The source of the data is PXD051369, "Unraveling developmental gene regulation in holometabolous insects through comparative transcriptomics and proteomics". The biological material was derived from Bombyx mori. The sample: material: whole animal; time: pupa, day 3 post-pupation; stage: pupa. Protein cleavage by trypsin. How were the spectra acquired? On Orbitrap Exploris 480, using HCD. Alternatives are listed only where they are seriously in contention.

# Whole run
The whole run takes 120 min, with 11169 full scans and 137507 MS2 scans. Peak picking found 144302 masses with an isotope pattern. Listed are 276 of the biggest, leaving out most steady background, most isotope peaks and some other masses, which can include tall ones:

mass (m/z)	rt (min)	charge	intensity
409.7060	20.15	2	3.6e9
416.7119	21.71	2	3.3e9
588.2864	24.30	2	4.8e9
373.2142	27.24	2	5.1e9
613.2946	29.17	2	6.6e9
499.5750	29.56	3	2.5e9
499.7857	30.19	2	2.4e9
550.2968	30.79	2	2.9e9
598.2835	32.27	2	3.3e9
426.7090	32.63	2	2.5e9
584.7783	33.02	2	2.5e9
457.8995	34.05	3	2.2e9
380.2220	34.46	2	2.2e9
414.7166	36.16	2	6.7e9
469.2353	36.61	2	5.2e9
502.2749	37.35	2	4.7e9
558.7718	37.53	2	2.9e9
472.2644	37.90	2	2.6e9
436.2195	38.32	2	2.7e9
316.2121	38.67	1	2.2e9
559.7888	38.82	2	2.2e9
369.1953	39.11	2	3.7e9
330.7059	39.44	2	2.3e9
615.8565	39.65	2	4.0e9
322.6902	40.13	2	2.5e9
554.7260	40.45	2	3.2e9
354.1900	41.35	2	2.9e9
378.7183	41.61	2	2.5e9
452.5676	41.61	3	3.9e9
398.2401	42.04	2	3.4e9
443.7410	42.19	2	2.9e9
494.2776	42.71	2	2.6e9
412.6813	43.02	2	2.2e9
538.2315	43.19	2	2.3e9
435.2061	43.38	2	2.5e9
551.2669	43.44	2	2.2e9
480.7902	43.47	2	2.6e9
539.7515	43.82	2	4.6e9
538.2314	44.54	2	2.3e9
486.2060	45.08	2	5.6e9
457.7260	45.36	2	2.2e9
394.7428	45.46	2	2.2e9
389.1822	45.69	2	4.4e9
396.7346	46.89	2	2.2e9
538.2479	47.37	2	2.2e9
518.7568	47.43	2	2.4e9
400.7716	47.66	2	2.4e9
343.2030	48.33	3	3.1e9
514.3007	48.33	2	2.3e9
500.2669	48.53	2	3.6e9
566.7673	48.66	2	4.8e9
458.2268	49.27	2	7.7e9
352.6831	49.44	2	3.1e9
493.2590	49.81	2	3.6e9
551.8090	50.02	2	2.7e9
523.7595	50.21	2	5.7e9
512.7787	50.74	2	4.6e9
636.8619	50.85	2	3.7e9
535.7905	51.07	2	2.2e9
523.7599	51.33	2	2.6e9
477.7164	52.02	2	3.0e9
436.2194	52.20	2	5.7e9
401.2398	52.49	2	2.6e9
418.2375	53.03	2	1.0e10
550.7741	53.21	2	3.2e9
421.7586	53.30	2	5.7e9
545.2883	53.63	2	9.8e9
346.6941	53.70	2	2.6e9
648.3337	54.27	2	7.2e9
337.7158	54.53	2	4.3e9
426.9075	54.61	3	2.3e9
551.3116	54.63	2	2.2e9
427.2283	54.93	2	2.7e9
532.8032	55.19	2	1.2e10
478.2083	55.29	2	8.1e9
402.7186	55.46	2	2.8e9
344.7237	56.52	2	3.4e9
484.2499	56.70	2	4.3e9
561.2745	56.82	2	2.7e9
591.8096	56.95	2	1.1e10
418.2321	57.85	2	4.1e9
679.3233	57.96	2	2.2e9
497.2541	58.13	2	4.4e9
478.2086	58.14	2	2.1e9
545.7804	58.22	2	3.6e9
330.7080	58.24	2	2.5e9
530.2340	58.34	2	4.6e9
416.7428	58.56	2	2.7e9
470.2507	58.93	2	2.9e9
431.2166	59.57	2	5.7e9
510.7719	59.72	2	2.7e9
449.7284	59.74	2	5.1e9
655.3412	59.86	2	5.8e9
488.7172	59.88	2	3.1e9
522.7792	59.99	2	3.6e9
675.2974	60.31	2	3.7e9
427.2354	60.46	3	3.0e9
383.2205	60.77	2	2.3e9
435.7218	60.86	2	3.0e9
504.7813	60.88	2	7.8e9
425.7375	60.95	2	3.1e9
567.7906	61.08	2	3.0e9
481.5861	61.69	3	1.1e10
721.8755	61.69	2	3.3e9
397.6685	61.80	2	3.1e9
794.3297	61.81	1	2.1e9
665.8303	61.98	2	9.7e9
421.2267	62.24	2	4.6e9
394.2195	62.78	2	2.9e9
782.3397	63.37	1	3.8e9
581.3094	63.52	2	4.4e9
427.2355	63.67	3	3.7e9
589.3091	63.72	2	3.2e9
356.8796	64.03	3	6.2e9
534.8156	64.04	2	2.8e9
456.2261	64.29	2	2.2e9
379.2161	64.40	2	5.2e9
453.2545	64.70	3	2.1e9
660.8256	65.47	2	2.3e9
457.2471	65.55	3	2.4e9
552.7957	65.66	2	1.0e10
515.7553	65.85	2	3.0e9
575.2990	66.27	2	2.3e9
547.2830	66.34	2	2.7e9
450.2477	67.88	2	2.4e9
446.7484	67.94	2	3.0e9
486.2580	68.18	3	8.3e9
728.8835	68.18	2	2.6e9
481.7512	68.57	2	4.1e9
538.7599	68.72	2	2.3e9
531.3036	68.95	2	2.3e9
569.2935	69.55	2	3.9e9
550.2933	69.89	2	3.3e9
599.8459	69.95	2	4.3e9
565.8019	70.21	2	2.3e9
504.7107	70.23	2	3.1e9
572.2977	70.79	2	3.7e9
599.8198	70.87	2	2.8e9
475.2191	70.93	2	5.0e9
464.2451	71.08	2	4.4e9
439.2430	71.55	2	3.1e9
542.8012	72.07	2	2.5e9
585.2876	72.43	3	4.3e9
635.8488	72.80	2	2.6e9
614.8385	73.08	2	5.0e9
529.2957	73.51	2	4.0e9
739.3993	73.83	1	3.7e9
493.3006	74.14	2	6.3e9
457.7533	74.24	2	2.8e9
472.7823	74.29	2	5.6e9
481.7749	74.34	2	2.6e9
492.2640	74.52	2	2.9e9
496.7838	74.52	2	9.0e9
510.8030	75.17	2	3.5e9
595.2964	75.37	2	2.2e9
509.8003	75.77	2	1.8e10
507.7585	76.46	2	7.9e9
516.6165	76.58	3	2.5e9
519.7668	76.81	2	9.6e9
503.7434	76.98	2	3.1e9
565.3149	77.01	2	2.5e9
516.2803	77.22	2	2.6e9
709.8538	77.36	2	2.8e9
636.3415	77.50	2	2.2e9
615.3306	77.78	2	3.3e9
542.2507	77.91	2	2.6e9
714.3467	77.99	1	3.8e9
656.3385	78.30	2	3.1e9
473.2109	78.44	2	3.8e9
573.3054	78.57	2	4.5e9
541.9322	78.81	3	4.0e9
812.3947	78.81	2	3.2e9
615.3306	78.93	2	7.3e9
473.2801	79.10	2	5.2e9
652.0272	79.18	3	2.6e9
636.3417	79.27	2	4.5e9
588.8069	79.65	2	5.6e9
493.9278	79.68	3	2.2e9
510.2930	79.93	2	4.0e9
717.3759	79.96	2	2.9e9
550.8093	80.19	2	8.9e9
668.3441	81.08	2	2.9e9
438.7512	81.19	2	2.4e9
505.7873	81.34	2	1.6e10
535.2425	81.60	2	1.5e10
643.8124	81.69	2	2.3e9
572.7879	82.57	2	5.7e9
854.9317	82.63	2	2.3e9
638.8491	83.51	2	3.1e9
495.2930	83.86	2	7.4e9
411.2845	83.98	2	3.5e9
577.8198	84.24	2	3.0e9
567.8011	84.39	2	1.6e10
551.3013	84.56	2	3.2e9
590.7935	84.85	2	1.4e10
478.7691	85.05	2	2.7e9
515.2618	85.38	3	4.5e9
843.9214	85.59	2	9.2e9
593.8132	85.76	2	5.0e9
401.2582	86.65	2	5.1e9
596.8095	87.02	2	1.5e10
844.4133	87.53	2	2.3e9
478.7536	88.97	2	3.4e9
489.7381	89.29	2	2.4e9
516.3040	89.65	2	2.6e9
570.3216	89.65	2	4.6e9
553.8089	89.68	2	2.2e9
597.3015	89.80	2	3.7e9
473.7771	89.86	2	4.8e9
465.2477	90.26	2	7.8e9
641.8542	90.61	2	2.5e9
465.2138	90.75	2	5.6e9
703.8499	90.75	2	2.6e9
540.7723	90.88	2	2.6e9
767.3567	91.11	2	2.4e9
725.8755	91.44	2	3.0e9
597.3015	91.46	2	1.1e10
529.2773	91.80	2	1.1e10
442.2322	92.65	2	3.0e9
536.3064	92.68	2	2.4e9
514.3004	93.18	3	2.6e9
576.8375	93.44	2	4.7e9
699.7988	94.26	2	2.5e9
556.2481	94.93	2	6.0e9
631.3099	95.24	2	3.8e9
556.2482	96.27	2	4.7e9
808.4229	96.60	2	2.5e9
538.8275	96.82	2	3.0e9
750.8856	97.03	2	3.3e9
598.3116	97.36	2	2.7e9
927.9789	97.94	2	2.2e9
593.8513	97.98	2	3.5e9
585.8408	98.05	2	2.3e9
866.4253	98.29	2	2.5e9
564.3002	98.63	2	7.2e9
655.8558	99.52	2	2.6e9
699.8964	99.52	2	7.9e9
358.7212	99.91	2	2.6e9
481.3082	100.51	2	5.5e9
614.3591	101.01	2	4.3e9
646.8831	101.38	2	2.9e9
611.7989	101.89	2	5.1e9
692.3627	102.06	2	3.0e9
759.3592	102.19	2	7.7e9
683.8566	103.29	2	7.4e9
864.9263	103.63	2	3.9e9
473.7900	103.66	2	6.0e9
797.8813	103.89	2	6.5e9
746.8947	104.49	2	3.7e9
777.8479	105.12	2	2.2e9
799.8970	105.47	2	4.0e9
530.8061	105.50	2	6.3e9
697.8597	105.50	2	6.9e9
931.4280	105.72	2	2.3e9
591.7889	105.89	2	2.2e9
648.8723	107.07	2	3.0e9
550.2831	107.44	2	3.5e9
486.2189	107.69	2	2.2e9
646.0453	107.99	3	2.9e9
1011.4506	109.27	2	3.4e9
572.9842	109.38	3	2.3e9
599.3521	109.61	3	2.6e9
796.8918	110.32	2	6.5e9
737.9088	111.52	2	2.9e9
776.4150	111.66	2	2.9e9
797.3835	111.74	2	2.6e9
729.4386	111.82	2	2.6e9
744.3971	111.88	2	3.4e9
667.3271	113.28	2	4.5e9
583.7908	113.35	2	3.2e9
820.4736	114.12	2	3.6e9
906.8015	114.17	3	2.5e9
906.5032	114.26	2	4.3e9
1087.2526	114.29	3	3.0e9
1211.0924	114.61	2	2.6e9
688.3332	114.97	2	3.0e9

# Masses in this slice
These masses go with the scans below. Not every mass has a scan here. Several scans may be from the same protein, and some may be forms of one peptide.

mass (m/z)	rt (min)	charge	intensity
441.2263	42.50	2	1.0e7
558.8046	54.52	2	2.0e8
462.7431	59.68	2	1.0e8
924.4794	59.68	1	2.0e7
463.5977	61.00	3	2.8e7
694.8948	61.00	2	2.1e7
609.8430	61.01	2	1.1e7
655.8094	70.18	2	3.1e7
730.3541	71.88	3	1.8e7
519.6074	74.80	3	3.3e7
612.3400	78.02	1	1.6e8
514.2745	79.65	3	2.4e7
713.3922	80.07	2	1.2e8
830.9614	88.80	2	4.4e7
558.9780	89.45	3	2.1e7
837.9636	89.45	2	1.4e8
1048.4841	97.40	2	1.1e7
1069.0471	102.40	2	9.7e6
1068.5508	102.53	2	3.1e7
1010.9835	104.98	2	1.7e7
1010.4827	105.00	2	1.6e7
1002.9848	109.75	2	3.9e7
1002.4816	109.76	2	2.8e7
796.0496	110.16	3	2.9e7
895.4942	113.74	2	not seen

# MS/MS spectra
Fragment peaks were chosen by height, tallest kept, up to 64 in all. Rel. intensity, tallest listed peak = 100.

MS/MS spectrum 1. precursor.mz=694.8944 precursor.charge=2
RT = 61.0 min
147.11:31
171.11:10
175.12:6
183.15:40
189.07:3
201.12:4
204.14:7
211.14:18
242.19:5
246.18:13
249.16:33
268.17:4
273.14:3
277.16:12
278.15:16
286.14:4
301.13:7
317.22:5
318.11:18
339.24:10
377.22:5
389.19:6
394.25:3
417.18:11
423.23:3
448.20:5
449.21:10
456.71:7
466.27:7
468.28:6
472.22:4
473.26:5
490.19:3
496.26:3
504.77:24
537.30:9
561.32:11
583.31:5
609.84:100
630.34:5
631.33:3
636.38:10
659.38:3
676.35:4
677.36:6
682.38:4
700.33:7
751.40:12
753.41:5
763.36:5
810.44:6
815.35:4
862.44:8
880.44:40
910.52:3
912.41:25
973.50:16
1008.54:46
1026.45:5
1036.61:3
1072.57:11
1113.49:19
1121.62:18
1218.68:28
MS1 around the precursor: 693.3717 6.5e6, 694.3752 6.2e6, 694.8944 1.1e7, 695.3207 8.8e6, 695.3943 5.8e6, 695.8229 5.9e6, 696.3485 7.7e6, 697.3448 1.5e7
Candidates:
1. AVPLKEDVAGYVK (firm, 99%)
Matched peaks: 147.11 y1; 171.11 b2; 183.15 internal PL-CO; 211.14 internal PL; 242.19 internal LK; 246.18 y2; 268.17 b3; 286.14 internal DVA; 339.24 internal PLK; 466.27 y4; 468.28 internal PLKE; 496.26 y9-NH3^2; 504.77 y9^2; 537.30 y5; 561.32 y10^2; 583.31 internal PLKED; 609.84 y11^2; 636.38 y6; 682.38 internal PLKEDV; 751.40 y7; 753.41 b7; 862.44 y8-H2O; 880.44 y8; 1008.54 y9; 1121.62 y10; 1218.68 y11
Likely interfering peptide: YLSNPDYNFEK [z=2] - 277.16 b2; 423.23 y3; 700.33 y5; 912.41 y7; 1026.45 y8; 1113.49 y9

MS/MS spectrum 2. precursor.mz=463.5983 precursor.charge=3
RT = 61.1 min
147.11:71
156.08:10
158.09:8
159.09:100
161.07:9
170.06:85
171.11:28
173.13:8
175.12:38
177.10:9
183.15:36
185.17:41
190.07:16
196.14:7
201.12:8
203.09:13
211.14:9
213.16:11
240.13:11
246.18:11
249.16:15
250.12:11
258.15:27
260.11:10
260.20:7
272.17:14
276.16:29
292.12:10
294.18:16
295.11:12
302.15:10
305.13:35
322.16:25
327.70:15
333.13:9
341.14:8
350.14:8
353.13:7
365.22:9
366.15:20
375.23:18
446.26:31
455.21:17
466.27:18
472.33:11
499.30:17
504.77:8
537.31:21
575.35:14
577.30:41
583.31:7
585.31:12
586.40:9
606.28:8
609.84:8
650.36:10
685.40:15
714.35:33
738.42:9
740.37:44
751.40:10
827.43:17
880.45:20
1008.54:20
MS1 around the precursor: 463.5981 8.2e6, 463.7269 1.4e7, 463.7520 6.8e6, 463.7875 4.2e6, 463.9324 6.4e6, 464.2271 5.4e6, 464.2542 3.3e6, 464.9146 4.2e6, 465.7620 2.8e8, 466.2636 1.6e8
Same neutral mass as scan 1, in a different charge state and at about the same time. The peaks in common include that scan's y2, y4, y5, y7, y8, y9, y9^2 and y11^2.
Candidates:
1. AVPLKEDVAGYVK (firm, 99%)
Matched peaks: 147.11 y1; 171.11 b2; 246.18 y2; 466.27 y4; 504.77 y9^2; 537.31 y5; 609.84 y11^2; 751.40 y7; 880.45 y8; 1008.54 y9
Likely interfering peptide: WYMAVEK [z=2] - 276.16 y2; 375.23 y3; 446.26 y4; 577.30 y5; 740.37 y6

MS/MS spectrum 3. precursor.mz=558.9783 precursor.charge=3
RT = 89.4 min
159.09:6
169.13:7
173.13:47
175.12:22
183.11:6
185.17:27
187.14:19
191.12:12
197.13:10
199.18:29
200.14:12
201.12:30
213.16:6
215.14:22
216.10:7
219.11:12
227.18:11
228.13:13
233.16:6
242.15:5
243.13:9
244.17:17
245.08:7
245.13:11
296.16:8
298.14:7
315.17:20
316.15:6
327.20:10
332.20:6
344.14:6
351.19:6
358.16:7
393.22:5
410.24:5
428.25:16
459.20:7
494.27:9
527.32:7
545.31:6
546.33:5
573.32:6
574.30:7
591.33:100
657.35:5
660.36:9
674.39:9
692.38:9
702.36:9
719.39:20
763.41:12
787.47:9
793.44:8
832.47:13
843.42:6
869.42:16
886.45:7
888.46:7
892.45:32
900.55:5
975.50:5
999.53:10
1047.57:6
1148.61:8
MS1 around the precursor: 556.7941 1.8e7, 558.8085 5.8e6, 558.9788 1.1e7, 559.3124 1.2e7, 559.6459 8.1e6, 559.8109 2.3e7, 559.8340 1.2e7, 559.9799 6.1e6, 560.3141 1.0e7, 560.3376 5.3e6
Candidates:
1. TVNLVTSQLQPTFAR (firm, 99%)
Matched peaks: 173.13 a2; 175.12 y1; 183.11 b2-H2O; 185.17 internal LV-CO; 200.14 internal NL-CO; 201.12 b2; 213.16 internal LV; 216.10 internal SQ; 228.13 internal NL; 242.15 internal QL; 296.16 y5^2; 298.14 b3-NH3; 315.17 b3; 327.20 internal VNL; 351.19 y6-H2O^2; 393.22 y3; 410.24 b4-H2O; 428.25 b4; 494.27 y4; 527.32 b5; 573.32 y5-H2O; 574.30 y5-NH3; 591.33 y5; 702.36 y6-NH3; 719.39 y6; 832.47 y7; 1047.57 y9; 1148.61 y10
Likely interfering peptide: AFLIQLANTK [z=2] - 219.11 b2; 332.20 b3; 546.33 y5; 674.39 y6; 787.47 y7; 900.55 y8

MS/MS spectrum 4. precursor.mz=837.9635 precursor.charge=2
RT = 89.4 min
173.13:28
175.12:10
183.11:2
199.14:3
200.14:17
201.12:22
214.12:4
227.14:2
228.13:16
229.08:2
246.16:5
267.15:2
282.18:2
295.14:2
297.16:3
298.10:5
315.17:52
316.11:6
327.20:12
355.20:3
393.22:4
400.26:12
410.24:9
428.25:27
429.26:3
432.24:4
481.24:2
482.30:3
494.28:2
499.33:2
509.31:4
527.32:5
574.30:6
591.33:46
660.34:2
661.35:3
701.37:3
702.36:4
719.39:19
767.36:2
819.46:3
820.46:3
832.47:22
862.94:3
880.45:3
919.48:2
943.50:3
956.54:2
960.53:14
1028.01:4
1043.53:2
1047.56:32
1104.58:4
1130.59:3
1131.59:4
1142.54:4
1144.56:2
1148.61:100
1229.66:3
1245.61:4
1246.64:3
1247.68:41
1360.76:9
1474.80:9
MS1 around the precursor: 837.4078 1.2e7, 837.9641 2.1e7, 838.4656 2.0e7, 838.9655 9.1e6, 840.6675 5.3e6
The same neutral mass as scan 3, at another charge and at about the same time. Recurring here: scan 3's b5, y1, y3, y5, y6, y7, y9 and y10.
Candidates:
1. TVNLVTSQLQPTFAR (firm, 99%)
Matched peaks: 173.13 a2; 175.12 y1; 183.11 b2-H2O; 200.14 internal NL-CO; 201.12 b2; 214.12 internal VN; 228.13 internal NL; 246.16 y2; 297.16 b3-H2O; 315.17 b3; 327.20 internal VNL; 393.22 y3; 400.26 a4; 410.24 b4-H2O; 428.25 b4; 499.33 a5; 509.31 b5-H2O; 527.32 b5; 574.30 y5-NH3; 591.33 y5; 701.37 y6-H2O; 702.36 y6-NH3; 719.39 y6; 832.47 y7; 943.50 y8-NH3; 956.54 b9; 960.53 y8; 1047.56 y9; 1130.59 y10-H2O; 1131.59 y10-NH3; 1148.61 y10; 1229.66 y11-H2O; 1247.68 y11; 1360.76 y12; 1474.80 y13

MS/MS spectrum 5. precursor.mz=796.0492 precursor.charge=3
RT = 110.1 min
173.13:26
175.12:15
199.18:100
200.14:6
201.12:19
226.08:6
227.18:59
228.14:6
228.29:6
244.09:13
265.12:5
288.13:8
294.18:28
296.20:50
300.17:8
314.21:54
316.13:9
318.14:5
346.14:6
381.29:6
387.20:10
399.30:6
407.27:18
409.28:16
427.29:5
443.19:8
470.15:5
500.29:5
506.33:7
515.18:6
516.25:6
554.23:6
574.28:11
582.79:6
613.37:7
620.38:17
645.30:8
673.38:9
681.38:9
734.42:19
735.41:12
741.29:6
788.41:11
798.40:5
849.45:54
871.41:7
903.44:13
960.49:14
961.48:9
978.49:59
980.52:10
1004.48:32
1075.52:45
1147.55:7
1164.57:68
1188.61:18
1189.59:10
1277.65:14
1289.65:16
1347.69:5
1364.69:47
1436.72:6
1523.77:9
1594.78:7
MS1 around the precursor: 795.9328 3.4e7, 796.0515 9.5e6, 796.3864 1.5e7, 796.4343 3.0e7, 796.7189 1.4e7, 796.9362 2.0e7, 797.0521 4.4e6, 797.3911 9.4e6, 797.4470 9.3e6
Candidates:
1. SSNENLFASFTLATDDTHFLR (firm, 99%)
Matched peaks: 175.12 y1; 515.18 b5-NH3; 673.38 y5; 788.41 y6; 903.44 y7; 1004.48 y8; 1075.52 y9; 1188.61 y10; 1289.65 y11; 1436.72 y12; 1594.78 y14

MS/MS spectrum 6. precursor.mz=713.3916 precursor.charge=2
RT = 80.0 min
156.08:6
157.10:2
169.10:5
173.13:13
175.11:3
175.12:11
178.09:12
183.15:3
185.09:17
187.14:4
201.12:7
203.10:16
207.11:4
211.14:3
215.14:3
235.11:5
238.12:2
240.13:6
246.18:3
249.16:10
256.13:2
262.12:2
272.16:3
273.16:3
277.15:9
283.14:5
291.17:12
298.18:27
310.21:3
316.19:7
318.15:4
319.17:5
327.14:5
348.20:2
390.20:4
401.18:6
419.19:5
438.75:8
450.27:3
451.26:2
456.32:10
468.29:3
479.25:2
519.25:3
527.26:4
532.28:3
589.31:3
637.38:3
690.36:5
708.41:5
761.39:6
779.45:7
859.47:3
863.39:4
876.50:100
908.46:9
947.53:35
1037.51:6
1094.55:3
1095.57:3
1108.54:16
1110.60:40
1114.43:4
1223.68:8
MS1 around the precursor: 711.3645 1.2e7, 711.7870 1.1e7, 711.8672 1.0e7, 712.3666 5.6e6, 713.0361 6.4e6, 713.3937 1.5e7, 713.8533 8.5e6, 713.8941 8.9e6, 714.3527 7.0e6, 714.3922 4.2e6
Candidates:
1. TTIYAPAAYTVVR (firm, 99%)
Matched peaks: 169.10 internal AP; 173.13 internal TV-CO; 175.11 a2; 185.09 b2-H2O; 187.14 internal TI-CO; 201.12 internal TV; 203.10 b2; 207.11 internal YA-CO; 215.14 internal TI; 235.11 internal YA; 240.13 internal APA; 249.16 internal IY-CO; 277.15 internal IY; 298.18 b3-H2O; 316.19 b3; 438.75 y8^2; 451.26 a4; 479.25 b4; 532.28 b5-H2O; 708.41 y6; 779.45 y7; 859.47 y8-NH3; 876.50 y8; 947.53 y9; 1110.60 y10; 1223.68 y11

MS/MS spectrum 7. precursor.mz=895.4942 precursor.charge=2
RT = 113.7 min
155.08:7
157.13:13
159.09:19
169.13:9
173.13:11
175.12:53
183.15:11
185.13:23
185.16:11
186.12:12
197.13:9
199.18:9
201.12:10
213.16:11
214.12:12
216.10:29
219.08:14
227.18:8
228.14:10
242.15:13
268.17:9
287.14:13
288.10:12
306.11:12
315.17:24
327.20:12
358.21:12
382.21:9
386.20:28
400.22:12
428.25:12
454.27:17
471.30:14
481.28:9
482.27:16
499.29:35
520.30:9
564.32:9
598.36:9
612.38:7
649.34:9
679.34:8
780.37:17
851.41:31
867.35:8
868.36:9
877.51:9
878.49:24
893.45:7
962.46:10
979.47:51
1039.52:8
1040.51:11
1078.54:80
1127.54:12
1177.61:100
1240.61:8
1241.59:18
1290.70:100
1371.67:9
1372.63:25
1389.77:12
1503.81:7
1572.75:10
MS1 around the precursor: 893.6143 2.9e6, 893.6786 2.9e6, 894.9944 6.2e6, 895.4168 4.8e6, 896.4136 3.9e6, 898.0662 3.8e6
Candidates:
1. IATNVIVVQAMEMTIR via the M+1 peak (firm, 99%)
Matched peaks: 157.13 a2; 175.12 y1; 185.13 b2; 185.16 internal VI-CO; 186.12 internal NV-CO; 213.16 internal VI; 214.12 internal NV; 216.10 internal TN; 228.14 internal VQ; 268.17 b3-H2O; 287.14 internal ATN; 315.17 internal TNV; 327.20 internal NVI; 382.21 b4-H2O; 386.20 internal ATNV; 400.22 b4; 428.25 internal TNVI; 471.30 a5; 481.28 b5-H2O; 482.27 b5-NH3; 499.29 b5; 520.30 y4; 612.38 b6; 649.34 y5; 780.37 y6; 851.41 y7; 979.47 y8; 1078.54 y9; 1177.61 y10; 1290.70 y11; 1389.77 y12; 1503.81 y13

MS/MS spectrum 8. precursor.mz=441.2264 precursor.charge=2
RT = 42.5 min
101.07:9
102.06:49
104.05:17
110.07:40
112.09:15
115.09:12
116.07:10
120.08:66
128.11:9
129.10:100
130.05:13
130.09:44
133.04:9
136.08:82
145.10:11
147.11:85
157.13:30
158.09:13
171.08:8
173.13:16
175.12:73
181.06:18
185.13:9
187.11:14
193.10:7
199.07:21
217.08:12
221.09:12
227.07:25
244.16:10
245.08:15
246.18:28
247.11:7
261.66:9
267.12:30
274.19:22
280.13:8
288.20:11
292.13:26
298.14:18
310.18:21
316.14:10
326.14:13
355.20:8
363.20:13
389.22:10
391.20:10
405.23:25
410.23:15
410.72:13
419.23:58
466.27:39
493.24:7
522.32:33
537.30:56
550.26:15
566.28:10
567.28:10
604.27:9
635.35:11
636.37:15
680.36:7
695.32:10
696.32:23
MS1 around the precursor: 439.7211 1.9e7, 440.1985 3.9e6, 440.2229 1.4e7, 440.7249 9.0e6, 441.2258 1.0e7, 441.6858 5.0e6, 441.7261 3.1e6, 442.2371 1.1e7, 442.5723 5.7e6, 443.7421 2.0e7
Candidates:
1. EDVAGYVK via the M+1 peak (firm, 99%)
Matched peaks: 102.06 a1; 129.10 y1-H2O; 130.09 y1-NH3; 136.08 Y immonium; 147.11 y1; 217.08 a2; 227.07 b2-H2O; 245.08 b2; 246.18 y2; 292.13 internal AGY; 310.18 y6-NH3^2; 326.14 b3-H2O; 391.20 internal VAGY; 466.27 y4; 537.30 y5; 636.37 y6

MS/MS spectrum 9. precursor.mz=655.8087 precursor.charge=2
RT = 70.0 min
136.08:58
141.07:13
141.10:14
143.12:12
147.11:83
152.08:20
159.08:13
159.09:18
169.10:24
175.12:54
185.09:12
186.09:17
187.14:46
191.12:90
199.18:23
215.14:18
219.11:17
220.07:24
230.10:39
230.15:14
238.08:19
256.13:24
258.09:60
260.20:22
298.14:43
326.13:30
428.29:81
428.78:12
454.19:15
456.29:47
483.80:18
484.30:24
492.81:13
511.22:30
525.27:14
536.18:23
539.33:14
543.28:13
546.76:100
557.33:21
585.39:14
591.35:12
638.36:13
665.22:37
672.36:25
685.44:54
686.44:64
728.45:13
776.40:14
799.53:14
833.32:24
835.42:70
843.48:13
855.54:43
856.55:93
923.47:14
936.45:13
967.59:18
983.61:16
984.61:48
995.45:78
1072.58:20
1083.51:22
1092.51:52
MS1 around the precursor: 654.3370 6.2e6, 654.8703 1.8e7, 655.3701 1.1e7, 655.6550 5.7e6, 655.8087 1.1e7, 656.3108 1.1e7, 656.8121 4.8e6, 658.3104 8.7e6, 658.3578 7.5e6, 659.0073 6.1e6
Candidates:
1. AFPC(+57.02)YDEPAIK (firm, 99%)
Matched peaks: 136.08 Y immonium; 147.11 y1; 191.12 a2; 219.11 b2; 260.20 y2; 298.14 internal EPA; 428.29 y4; 536.18 internal PC(+57.02)YD; 539.33 y5-H2O; 546.76 y9^2; 557.33 y5; 665.22 internal PC(+57.02)YDE; 672.36 y6; 835.42 y7; 995.45 y8; 1092.51 y9

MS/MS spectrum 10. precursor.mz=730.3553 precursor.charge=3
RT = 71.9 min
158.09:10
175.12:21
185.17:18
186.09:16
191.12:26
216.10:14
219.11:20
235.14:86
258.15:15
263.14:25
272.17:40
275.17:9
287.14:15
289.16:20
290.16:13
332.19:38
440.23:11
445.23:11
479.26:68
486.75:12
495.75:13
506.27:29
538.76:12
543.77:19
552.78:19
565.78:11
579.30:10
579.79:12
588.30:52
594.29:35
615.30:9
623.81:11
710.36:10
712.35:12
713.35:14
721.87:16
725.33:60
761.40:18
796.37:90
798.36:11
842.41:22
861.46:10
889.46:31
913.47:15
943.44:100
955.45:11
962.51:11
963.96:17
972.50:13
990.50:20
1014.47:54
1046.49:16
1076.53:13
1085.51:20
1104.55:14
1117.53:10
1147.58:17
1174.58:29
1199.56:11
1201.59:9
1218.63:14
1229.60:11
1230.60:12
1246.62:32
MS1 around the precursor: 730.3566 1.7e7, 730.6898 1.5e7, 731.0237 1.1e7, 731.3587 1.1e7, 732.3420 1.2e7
Candidates:
1. VYSRPGTQTNAAFAMDFGQK (firm, 99%)
Matched peaks: 158.09 internal NA-CO; 186.09 internal NA; 191.12 internal AF-CO; 216.10 internal TN; 219.11 internal AF; 235.14 a2; 258.15 y2-NH3; 263.14 b2; 275.17 y2; 287.14 internal GTQ; 332.19 y3; 445.23 b8^2; 479.26 y4; 486.75 b9-H2O^2; 495.75 b9^2; 506.27 b4; 543.77 b10-H2O^2; 552.78 b10^2; 579.79 b11-NH3^2; 588.30 b11^2; 594.29 y5; 615.30 b12-NH3^2; 623.81 b12^2; 725.33 y6; 761.40 b7; 796.37 y7; 861.46 a8; 889.46 b8; 943.44 y8; 955.45 y18-NH3^2; 962.51 a9; 963.96 y18^2; 972.50 b9-H2O; 990.50 b9; 1014.47 y9; 1085.51 y10; 1104.55 b10; 1199.56 y11; 1218.63 a12; 1229.60 b12-NH3; 1230.60 b12-NH3+i; 1246.62 b12

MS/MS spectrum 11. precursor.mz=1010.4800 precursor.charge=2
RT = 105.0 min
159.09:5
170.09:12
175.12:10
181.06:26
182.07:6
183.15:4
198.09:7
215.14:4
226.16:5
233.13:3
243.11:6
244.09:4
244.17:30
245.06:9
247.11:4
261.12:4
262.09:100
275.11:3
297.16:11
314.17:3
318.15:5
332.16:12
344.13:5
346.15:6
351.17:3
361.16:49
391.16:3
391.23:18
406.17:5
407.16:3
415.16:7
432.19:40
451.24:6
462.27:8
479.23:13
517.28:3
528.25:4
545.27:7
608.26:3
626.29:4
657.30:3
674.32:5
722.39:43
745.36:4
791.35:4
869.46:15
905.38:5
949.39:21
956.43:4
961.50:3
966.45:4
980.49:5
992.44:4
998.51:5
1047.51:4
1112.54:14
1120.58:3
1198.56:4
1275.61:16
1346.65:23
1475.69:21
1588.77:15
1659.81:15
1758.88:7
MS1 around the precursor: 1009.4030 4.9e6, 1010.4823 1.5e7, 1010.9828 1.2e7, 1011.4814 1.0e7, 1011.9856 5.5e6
Candidates:
1. NM(+15.99)VALEAYNEFPYAFPK (firm, 99%)
Matched peaks: 198.09 b2-CH4SO; 226.16 y2-H2O; 233.13 internal PY-CO; 244.09 internal NE; 244.17 y2; 245.06 b2-NH3; 247.11 internal M(+15.99)V; 261.12 internal PY; 262.09 b2; 297.16 b3-CH4SO; 314.17 internal ALE; 318.15 internal M(+15.99)VA; 332.16 internal PYA; 344.13 b3-NH3; 361.16 b3; 391.16 internal NEF; 391.23 y3; 415.16 b4-NH3; 432.19 b4; 462.27 y4; 479.23 internal FPYA; 517.28 a5; 528.25 b5-NH3; 545.27 b5; 657.30 b6-NH3; 674.32 b6; 722.39 y6; 745.36 b7; 869.46 y7; 980.49 y8-H2O; 998.51 y8; 1112.54 y9; 1275.61 y10; 1346.65 y11; 1475.69 y12; 1588.77 y13; 1659.81 y14; 1758.88 y15

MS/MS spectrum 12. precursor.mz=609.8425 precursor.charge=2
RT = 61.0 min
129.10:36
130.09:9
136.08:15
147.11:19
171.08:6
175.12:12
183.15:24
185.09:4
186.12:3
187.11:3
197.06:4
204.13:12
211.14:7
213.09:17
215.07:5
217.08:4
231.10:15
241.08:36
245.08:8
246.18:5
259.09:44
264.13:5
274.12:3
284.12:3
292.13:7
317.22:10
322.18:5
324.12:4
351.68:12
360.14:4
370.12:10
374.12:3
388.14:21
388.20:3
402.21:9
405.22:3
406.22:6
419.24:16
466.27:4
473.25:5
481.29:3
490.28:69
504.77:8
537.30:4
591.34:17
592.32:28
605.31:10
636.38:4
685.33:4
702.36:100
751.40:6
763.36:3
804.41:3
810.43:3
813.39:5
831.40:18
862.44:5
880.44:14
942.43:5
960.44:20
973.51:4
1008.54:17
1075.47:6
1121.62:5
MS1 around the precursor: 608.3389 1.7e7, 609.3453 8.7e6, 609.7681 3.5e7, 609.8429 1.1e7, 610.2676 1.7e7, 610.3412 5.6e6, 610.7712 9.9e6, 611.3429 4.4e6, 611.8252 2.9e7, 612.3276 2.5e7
Relative to scan 2, the neutral mass is about 170.10 Da lighter. The two peak together, so the shorter may have broken off the longer in the ion source. Recurring here: that scan's y1, y2, y4, y5, y7, y8, y9 and y9^2.
Candidates:
1. PLKEDVAGYVK (firm, 99%)
Matched peaks: 129.10 y1-H2O; 130.09 y1-NH3; 136.08 Y immonium; 147.11 y1; 183.15 a2; 211.14 b2; 246.18 y2; 466.27 y4; 504.77 y9^2; 537.30 y5; 636.38 y6; 751.40 y7; 810.43 b8; 862.44 y8-H2O; 880.44 y8; 973.51 b9; 1008.54 y9; 1121.62 y10

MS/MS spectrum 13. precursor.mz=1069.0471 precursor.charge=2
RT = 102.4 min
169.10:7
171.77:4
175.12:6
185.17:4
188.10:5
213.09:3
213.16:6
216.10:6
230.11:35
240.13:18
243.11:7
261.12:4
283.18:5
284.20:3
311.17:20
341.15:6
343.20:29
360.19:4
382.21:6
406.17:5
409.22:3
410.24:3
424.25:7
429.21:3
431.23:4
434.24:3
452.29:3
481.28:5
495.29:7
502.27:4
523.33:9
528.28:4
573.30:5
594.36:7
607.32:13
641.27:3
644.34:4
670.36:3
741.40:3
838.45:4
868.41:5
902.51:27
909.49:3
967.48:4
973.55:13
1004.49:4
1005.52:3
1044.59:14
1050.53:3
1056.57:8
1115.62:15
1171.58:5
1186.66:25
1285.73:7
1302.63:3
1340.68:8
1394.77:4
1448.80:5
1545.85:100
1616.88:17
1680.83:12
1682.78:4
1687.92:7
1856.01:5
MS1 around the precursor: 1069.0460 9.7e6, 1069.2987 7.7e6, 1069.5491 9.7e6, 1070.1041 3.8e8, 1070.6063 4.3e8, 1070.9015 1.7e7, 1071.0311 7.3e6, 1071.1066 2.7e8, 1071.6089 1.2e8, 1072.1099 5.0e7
Candidates:
1. TQLLPDQPYIVNIDYESK via the M+1 peak (good, 85%)
Matched peaks: 213.09 b2-NH3; 230.11 b2; 343.20 b3; 868.41 y7; 967.48 y8; 1340.68 y11; 1680.83 y14

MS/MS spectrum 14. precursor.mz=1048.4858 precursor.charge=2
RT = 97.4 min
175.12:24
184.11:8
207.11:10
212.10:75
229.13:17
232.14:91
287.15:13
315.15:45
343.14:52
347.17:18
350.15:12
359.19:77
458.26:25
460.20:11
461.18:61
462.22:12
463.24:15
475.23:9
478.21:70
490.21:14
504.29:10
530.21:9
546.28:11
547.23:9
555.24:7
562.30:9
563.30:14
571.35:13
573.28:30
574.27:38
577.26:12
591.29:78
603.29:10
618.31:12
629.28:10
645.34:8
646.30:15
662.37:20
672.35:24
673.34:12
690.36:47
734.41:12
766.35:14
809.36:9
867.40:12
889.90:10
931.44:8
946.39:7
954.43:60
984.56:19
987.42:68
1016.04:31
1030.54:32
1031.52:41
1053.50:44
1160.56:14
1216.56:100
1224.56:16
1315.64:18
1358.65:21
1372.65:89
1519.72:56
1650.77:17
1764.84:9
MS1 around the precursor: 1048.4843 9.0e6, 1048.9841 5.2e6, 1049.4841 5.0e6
Candidates:
1. YAPNMFGVYVSTYQQN(+0.98)GR (firm, 99%)
Matched peaks: 175.12 y1; 207.11 a2; 232.14 y2; 343.14 internal PNM; 347.17 y3; 475.23 y4; 490.21 internal PNMF; 603.29 y5; 766.35 y6; 867.40 y7; 931.44 y16^2; 954.43 y8; 1053.50 y9; 1216.56 y10; 1315.64 y11; 1372.65 y12; 1519.72 y13; 1650.77 y14

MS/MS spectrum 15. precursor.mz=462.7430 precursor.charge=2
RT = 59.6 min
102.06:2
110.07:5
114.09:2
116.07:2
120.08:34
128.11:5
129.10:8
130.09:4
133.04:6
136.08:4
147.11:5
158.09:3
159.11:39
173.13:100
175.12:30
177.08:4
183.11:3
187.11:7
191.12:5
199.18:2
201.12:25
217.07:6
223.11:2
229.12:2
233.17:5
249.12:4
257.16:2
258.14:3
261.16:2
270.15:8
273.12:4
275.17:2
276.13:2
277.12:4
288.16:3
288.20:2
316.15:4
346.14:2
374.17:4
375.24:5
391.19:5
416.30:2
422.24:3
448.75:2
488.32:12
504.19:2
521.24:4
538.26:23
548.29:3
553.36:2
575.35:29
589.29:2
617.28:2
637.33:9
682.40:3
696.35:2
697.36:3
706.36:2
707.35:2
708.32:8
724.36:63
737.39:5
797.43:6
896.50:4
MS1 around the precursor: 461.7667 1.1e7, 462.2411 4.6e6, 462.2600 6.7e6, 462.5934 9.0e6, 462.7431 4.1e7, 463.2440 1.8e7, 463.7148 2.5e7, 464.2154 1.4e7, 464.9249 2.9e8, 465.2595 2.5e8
Candidates:
1. SISVFTDR (firm, 99%)
Matched peaks: 120.08 F immonium; 158.09 y1-NH3; 159.11 internal SV-CO; 173.13 a2; 175.12 y1; 183.11 b2-H2O; 187.11 internal SV; 201.12 b2; 249.12 internal FT; 270.15 b3-H2O; 273.12 y2-NH3; 288.16 b3; 374.17 y3-NH3; 391.19 y3; 521.24 y4-NH3; 538.26 y4; 637.33 y5; 706.36 y6-H2O; 724.36 y6
Likely interfering peptide: LFEVVDEHKLR [z=3] - 261.16 b2; 288.20 y2; 416.30 y3; 553.36 y4; 682.40 y5; 797.43 y6; 896.50 y7

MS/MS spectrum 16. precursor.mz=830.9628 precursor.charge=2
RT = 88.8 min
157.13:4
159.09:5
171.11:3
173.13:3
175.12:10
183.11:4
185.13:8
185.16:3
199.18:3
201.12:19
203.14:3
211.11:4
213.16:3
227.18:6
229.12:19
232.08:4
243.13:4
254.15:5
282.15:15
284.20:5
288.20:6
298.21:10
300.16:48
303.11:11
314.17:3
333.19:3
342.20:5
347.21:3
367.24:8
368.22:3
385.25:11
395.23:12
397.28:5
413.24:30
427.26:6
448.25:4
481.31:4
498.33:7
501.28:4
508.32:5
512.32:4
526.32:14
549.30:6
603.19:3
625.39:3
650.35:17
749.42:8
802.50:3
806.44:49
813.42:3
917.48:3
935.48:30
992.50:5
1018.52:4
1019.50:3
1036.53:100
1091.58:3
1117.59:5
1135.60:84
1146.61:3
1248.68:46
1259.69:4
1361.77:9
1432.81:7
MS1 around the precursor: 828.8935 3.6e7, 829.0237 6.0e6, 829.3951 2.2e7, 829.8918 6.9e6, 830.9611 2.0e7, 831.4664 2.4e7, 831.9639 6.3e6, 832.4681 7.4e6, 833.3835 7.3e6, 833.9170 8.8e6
Candidates:
1. EVALLVTEGVTTTATR (firm, 99%)
Matched peaks: 157.13 internal AL-CO; 171.11 internal VA; 175.12 y1; 185.13 internal AL; 185.16 internal LV-CO; 199.18 internal LL-CO; 201.12 a2; 211.11 b2-H2O; 213.16 internal LV; 227.18 internal LL; 229.12 b2; 282.15 b3-H2O; 284.20 internal VAL; 298.21 internal ALL; 300.16 b3; 347.21 y3; 385.25 a4; 395.23 b4-H2O; 397.28 internal VALL; 413.24 b4; 448.25 y4; 498.33 a5; 508.32 b5-H2O; 526.32 b5; 549.30 y5; 625.39 b6; 650.35 y6; 749.42 y7; 806.44 y8; 935.48 y9; 1018.52 y10-H2O; 1019.50 y10-NH3; 1036.53 y10; 1117.59 y11-H2O; 1135.60 y11; 1248.68 y12; 1361.77 y13; 1432.81 y14

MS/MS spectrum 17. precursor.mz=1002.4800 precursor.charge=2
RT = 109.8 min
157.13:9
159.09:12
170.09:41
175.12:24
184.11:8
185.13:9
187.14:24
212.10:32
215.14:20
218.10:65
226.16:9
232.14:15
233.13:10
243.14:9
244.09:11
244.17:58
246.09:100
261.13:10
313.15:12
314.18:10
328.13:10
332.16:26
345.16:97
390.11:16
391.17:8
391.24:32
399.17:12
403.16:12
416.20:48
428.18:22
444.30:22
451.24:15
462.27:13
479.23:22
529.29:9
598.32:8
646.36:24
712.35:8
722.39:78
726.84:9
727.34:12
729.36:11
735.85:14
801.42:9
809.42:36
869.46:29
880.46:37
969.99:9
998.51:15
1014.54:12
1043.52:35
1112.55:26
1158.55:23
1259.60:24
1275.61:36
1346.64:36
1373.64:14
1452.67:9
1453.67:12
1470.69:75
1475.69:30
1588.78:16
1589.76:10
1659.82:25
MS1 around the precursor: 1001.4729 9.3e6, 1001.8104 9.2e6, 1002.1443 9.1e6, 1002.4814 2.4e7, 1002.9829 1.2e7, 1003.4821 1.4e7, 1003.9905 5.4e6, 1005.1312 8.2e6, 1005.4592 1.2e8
Compared with scan 11, the neutral mass is about 16.00 Da lighter. The peaks in common include scan 11's y7, y8, y9, y10, y11, y12, y13 and y14. Shifted by that mass: that scan's b2 to 246.09, b3 to 345.16, b4 to 416.20, b7 to 729.36.
Candidates:
1. NMVALEAYNEFPYAFPK (firm, 99%)
Matched peaks: 157.13 internal AL-CO; 185.13 internal AL; 215.14 internal LE-CO; 218.10 a2; 226.16 y2-H2O; 233.13 internal PY-CO; 243.14 internal LE; 244.09 internal NE; 244.17 y2; 246.09 b2; 261.13 internal PY; 314.18 internal ALE; 328.13 b3-NH3; 332.16 internal PYA; 345.16 b3; 391.24 y3; 399.17 b4-NH3; 416.20 b4; 462.27 y4; 479.23 internal FPYA; 529.29 b5; 712.35 b7-NH3; 722.39 y6; 729.36 b7; 869.46 y7; 998.51 y8; 1112.55 y9; 1275.61 y10; 1346.64 y11; 1475.69 y12; 1588.78 y13; 1659.82 y14

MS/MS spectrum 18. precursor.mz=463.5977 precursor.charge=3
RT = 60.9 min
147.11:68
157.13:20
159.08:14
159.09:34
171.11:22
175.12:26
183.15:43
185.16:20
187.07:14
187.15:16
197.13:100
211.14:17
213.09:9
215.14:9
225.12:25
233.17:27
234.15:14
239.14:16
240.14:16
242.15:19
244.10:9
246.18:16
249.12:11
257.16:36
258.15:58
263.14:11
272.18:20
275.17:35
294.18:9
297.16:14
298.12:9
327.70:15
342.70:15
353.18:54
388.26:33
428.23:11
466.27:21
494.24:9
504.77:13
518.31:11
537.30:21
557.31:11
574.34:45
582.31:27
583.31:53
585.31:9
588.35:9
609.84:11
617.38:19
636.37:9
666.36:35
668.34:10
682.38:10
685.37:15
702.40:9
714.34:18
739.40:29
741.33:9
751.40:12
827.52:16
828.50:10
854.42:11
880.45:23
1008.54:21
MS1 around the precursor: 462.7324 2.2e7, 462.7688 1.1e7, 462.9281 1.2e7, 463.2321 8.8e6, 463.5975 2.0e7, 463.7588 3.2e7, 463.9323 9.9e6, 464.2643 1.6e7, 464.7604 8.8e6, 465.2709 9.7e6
The same precursor as scan 2 and at about the same time. The peaks in common include scan 2's y2, y4, y5, y7, y8, y9, y9^2 and y11^2.
Candidates:
1. AVPLKEDVAGYVK (firm, 99%)
Matched peaks: 147.11 y1; 171.11 b2; 225.12 y4-NH3^2; 246.18 y2; 466.27 y4; 504.77 y9^2; 537.30 y5; 609.84 y11^2; 636.37 y6; 751.40 y7; 880.45 y8; 1008.54 y9

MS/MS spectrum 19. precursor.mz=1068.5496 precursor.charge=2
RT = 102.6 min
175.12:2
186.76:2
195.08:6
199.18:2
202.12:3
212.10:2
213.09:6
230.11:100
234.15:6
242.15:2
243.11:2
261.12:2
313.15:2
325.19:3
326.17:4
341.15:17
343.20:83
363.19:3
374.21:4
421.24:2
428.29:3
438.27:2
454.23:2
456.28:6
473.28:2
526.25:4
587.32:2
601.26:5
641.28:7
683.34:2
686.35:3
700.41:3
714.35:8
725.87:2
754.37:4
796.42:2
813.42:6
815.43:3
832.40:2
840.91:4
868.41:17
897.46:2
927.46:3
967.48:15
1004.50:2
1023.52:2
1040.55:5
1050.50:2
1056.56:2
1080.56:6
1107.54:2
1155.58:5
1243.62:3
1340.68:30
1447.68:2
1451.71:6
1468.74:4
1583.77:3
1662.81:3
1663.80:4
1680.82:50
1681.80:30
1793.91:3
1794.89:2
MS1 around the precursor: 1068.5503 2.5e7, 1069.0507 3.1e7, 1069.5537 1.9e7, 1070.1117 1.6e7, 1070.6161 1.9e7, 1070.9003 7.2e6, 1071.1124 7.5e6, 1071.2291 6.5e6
Candidates:
1. TQLLPDQPYIVNIDYESK (firm, 99%)
Matched peaks: 202.12 a2; 212.10 b2-H2O; 213.09 b2-NH3; 230.11 b2; 234.15 y2; 242.15 internal QL; 261.12 internal PY; 325.19 b3-H2O; 326.17 b3-NH3; 341.15 internal PDQ; 343.20 b3; 363.19 y3; 374.21 internal PYI; 428.29 a4; 438.27 b4-H2O; 454.23 internal LPDQ; 456.28 b4; 473.28 internal PYIV; 526.25 y4; 587.32 internal PYIVN; 641.28 y5; 700.41 internal PYIVNI; 714.35 internal PDQPYI; 725.87 y12-H2O^2; 754.37 y6; 796.42 b7; 832.40 y14-NH3^2; 840.91 y14^2; 868.41 y7; 897.46 y15^2; 967.48 y8; 1080.56 y9; 1243.62 y10; 1340.68 y11; 1451.71 y12-NH3; 1468.74 y12; 1583.77 y13; 1662.81 y14-H2O; 1663.80 y14-NH3; 1680.82 y14; 1793.91 y15

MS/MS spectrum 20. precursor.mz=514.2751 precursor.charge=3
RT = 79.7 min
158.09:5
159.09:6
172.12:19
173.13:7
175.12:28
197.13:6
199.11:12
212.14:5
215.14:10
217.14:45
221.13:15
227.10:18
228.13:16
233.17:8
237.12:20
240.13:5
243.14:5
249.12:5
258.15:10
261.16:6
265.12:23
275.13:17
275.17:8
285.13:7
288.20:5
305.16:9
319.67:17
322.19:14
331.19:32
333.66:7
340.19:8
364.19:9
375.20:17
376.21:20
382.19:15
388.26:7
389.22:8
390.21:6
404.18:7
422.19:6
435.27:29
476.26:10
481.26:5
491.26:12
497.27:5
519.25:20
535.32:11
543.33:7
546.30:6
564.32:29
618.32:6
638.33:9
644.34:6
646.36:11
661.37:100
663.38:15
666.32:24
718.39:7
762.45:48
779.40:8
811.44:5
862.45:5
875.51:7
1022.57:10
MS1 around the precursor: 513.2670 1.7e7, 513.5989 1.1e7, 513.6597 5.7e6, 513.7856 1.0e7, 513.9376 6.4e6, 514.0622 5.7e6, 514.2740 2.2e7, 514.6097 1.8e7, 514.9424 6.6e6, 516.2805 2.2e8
Candidates:
1. MLHHFLTPEIFR (firm, 99%)
Matched peaks: 158.09 y1-NH3; 175.12 y1; 197.13 internal LT-H2O; 199.11 internal TP; 215.14 internal LT; 217.14 a2; 227.10 internal PE; 233.17 internal FL-CO; 243.14 internal EI; 261.16 internal FL; 275.13 internal HH; 285.13 internal HF; 305.16 y2-NH3; 322.19 y2; 331.19 y5^2; 333.66 b5^2; 340.19 internal PEI; 382.19 b3; 390.21 b6^2; 422.19 internal HHF; 435.27 y3; 491.26 a4; 519.25 b4; 546.30 y4-H2O; 564.32 y4; 638.33 a5; 644.34 y5-NH3; 661.37 y5; 666.32 b5; 779.40 b6; 862.45 b7-H2O; 875.51 y7; 1022.57 y8

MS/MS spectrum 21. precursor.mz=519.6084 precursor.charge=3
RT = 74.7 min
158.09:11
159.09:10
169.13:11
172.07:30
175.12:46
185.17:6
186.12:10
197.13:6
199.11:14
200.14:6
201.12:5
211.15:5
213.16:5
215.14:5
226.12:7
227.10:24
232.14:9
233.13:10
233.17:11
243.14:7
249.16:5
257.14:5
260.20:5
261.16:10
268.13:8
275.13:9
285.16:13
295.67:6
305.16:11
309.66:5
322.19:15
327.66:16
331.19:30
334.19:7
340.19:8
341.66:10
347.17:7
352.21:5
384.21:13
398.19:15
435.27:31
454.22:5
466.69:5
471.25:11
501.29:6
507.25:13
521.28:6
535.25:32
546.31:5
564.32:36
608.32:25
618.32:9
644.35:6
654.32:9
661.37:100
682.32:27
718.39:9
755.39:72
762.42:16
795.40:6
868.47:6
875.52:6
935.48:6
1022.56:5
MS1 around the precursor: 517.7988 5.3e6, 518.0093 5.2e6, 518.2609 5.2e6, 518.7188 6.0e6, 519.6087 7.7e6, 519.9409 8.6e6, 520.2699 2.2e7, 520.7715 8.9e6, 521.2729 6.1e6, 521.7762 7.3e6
Relative to scan 20, this peptide measures about 16.00 Da heavier. Shared peaks include scan 20's y1, y2, y3, y4, y5, y5^2 and y8. Moved by the same mass, divided by the ion's charge: scan 20's b3 to 398.19, b4 to 535.25, b5 to 682.32, b5^2 to 341.66, b6 to 795.40.
Candidates:
1. M(+15.99)LHHFLTPEIFR (firm, 99%)
Matched peaks: 158.09 y1-NH3; 175.12 y1; 197.13 b2-CH4SO; 199.11 internal TP; 215.14 internal LT; 227.10 internal PE; 233.13 a2; 233.17 internal FL-CO; 243.14 internal EI; 261.16 internal FL; 268.13 b4^2; 275.13 internal HH; 305.16 y2-NH3; 322.19 y2; 331.19 y5^2; 334.19 b3-CH4SO; 340.19 internal PEI; 341.66 b5^2; 398.19 b3; 435.27 y3; 471.25 b4-CH4SO; 507.25 a4; 535.25 b4; 546.31 y4-H2O; 564.32 y4; 618.32 b10^2; 644.35 y5-NH3; 654.32 a5; 661.37 y5; 682.32 b5; 762.42 y6; 795.40 b6; 1022.56 y8
Likely interfering peptide: NGIFSQAFR [z=2] - 172.07 b2; 521.28 y4; 608.32 y5; 755.39 y6; 868.47 y7

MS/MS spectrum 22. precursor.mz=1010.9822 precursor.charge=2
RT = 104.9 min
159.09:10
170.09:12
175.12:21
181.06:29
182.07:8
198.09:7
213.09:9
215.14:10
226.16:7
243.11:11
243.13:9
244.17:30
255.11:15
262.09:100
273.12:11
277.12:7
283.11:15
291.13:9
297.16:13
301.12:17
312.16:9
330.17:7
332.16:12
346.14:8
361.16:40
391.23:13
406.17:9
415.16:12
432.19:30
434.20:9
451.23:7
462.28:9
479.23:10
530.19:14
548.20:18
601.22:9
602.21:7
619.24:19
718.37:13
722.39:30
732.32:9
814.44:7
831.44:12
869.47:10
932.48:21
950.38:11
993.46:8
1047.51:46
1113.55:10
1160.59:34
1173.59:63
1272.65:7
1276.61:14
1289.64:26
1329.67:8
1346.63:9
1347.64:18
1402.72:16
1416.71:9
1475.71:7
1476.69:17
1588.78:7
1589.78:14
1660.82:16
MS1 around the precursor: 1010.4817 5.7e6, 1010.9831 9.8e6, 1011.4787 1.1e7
Compared with scan 11, this peptide measures about 1.00 Da heavier. Shared peaks include that scan's b2, b3, b4, y2, y3, y4, y6 and y7. Shifted by that mass: scan 11's y9 to 1113.55, y10 to 1276.61, y11 to 1347.64, y12 to 1476.69, y13 to 1589.78.
Candidates:
1. NM(+15.99)VALEAYN(+0.98)EFPYAFPK (tentative, 55%)
2. NM(+15.99)VALEAYNEFPYAFPK via the M+1 peak (speculative, 35%)
The extra dalton could be deamidation or an isotope peak.
Matched peaks (first sequence): 198.09 b2-CH4SO; 226.16 y2-H2O; 244.17 y2; 262.09 b2; 297.16 b3-CH4SO; 332.16 internal PYA; 361.16 b3; 391.23 y3; 415.16 b4-NH3; 432.19 b4; 462.28 y4; 479.23 internal FPYA; 722.39 y6; 869.47 y7; 1113.55 y9; 1276.61 y10; 1347.64 y11; 1476.69 y12; 1589.78 y13; 1660.82 y14

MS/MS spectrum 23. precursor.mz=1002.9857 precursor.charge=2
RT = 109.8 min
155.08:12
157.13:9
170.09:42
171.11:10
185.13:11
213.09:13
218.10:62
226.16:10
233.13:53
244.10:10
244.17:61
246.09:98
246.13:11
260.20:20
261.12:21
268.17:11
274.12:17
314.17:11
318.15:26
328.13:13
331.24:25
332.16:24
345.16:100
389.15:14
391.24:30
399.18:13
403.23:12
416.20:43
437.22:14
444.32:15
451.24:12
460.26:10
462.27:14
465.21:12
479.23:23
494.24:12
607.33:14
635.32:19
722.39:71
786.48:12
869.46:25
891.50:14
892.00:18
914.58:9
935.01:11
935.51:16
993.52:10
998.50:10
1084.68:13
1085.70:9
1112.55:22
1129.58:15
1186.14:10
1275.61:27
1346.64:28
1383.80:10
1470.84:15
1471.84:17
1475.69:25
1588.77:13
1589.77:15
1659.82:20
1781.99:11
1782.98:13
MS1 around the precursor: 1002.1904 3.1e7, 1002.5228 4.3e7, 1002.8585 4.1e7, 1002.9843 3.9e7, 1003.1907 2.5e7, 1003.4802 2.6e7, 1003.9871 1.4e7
Candidates:
1. NMVALEAYNEFPYAFPK via the M+1 peak (firm, 99%)
Matched peaks: 157.13 internal AL-CO; 171.11 internal VA; 185.13 internal AL; 218.10 a2; 226.16 y2-H2O; 233.13 internal PY-CO; 244.10 internal NE; 244.17 y2; 246.09 b2; 261.12 internal PY; 314.17 internal ALE; 328.13 b3-NH3; 332.16 internal PYA; 345.16 b3; 391.24 y3; 416.20 b4; 462.27 y4; 479.23 internal FPYA; 722.39 y6; 869.46 y7; 998.50 y8; 1112.55 y9; 1275.61 y10; 1346.64 y11; 1475.69 y12; 1588.77 y13; 1589.77 y13+i; 1659.82 y14

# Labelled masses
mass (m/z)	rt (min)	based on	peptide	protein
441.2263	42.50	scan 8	EDVAGYVK via the M+1 peak	Aminopeptidase (I3VR78)
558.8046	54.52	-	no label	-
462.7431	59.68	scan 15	SISVFTDR	Aminopeptidase (I3VR78)
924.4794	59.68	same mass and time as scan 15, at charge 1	SISVFTDR	Aminopeptidase (I3VR78)
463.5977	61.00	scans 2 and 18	AVPLKEDVAGYVK	Aminopeptidase (I3VR78)
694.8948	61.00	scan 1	AVPLKEDVAGYVK	Aminopeptidase (I3VR78)
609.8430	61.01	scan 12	PLKEDVAGYVK	Aminopeptidase (I3VR78)
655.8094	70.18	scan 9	AFPC(+57.02)YDEPAIK	Aminopeptidase (I3VR78)
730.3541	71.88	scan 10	VYSRPGTQTNAAFAMDFGQK	Aminopeptidase (I3VR78)
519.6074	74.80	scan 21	M(+15.99)LHHFLTPEIFR	Aminopeptidase (I3VR78)
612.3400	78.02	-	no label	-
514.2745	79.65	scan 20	MLHHFLTPEIFR	Aminopeptidase (I3VR78)
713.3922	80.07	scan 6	TTIYAPAAYTVVR	Aminopeptidase (I3VR78)
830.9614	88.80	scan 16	EVALLVTEGVTTTATR	Aminopeptidase (I3VR78)
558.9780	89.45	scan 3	TVNLVTSQLQPTFAR	Aminopeptidase (I3VR78)
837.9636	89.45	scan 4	TVNLVTSQLQPTFAR	Aminopeptidase (I3VR78)
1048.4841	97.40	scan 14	YAPNMFGVYVSTYQQN(+0.98)GR	Aminopeptidase (I3VR78)
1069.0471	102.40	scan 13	TQLLPDQPYIVNIDYESK via the M+1 peak	Aminopeptidase (I3VR78)
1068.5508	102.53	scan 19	TQLLPDQPYIVNIDYESK	Aminopeptidase (I3VR78)
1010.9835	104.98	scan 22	NM(+15.99)VALEAYN(+0.98)EFPYAFPK (uncertain)	Aminopeptidase (I3VR78)
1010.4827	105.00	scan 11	NM(+15.99)VALEAYNEFPYAFPK	Aminopeptidase (I3VR78)
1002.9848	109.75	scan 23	NMVALEAYNEFPYAFPK via the M+1 peak	Aminopeptidase (I3VR78)
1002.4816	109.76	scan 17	NMVALEAYNEFPYAFPK	Aminopeptidase (I3VR78)
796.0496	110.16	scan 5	SSNENLFASFTLATDDTHFLR	Aminopeptidase (I3VR78)
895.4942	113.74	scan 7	IATNVIVVQAMEMTIR via the M+1 peak	Aminopeptidase (I3VR78)

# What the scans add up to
- Scans 1, 2, 3, 4, 5, 6, 7, 8, 9, 10, 11, 12, 13, 14, 15, 16, 17, 18, 19, 20, 21, 22 and 23: 15 peptides of Aminopeptidase (I3VR78). These scans cover residues 71-115, 120-170, 172-182, 187-199, 206-218, 256-292, 316-331 and 434-445 of its 939 residues.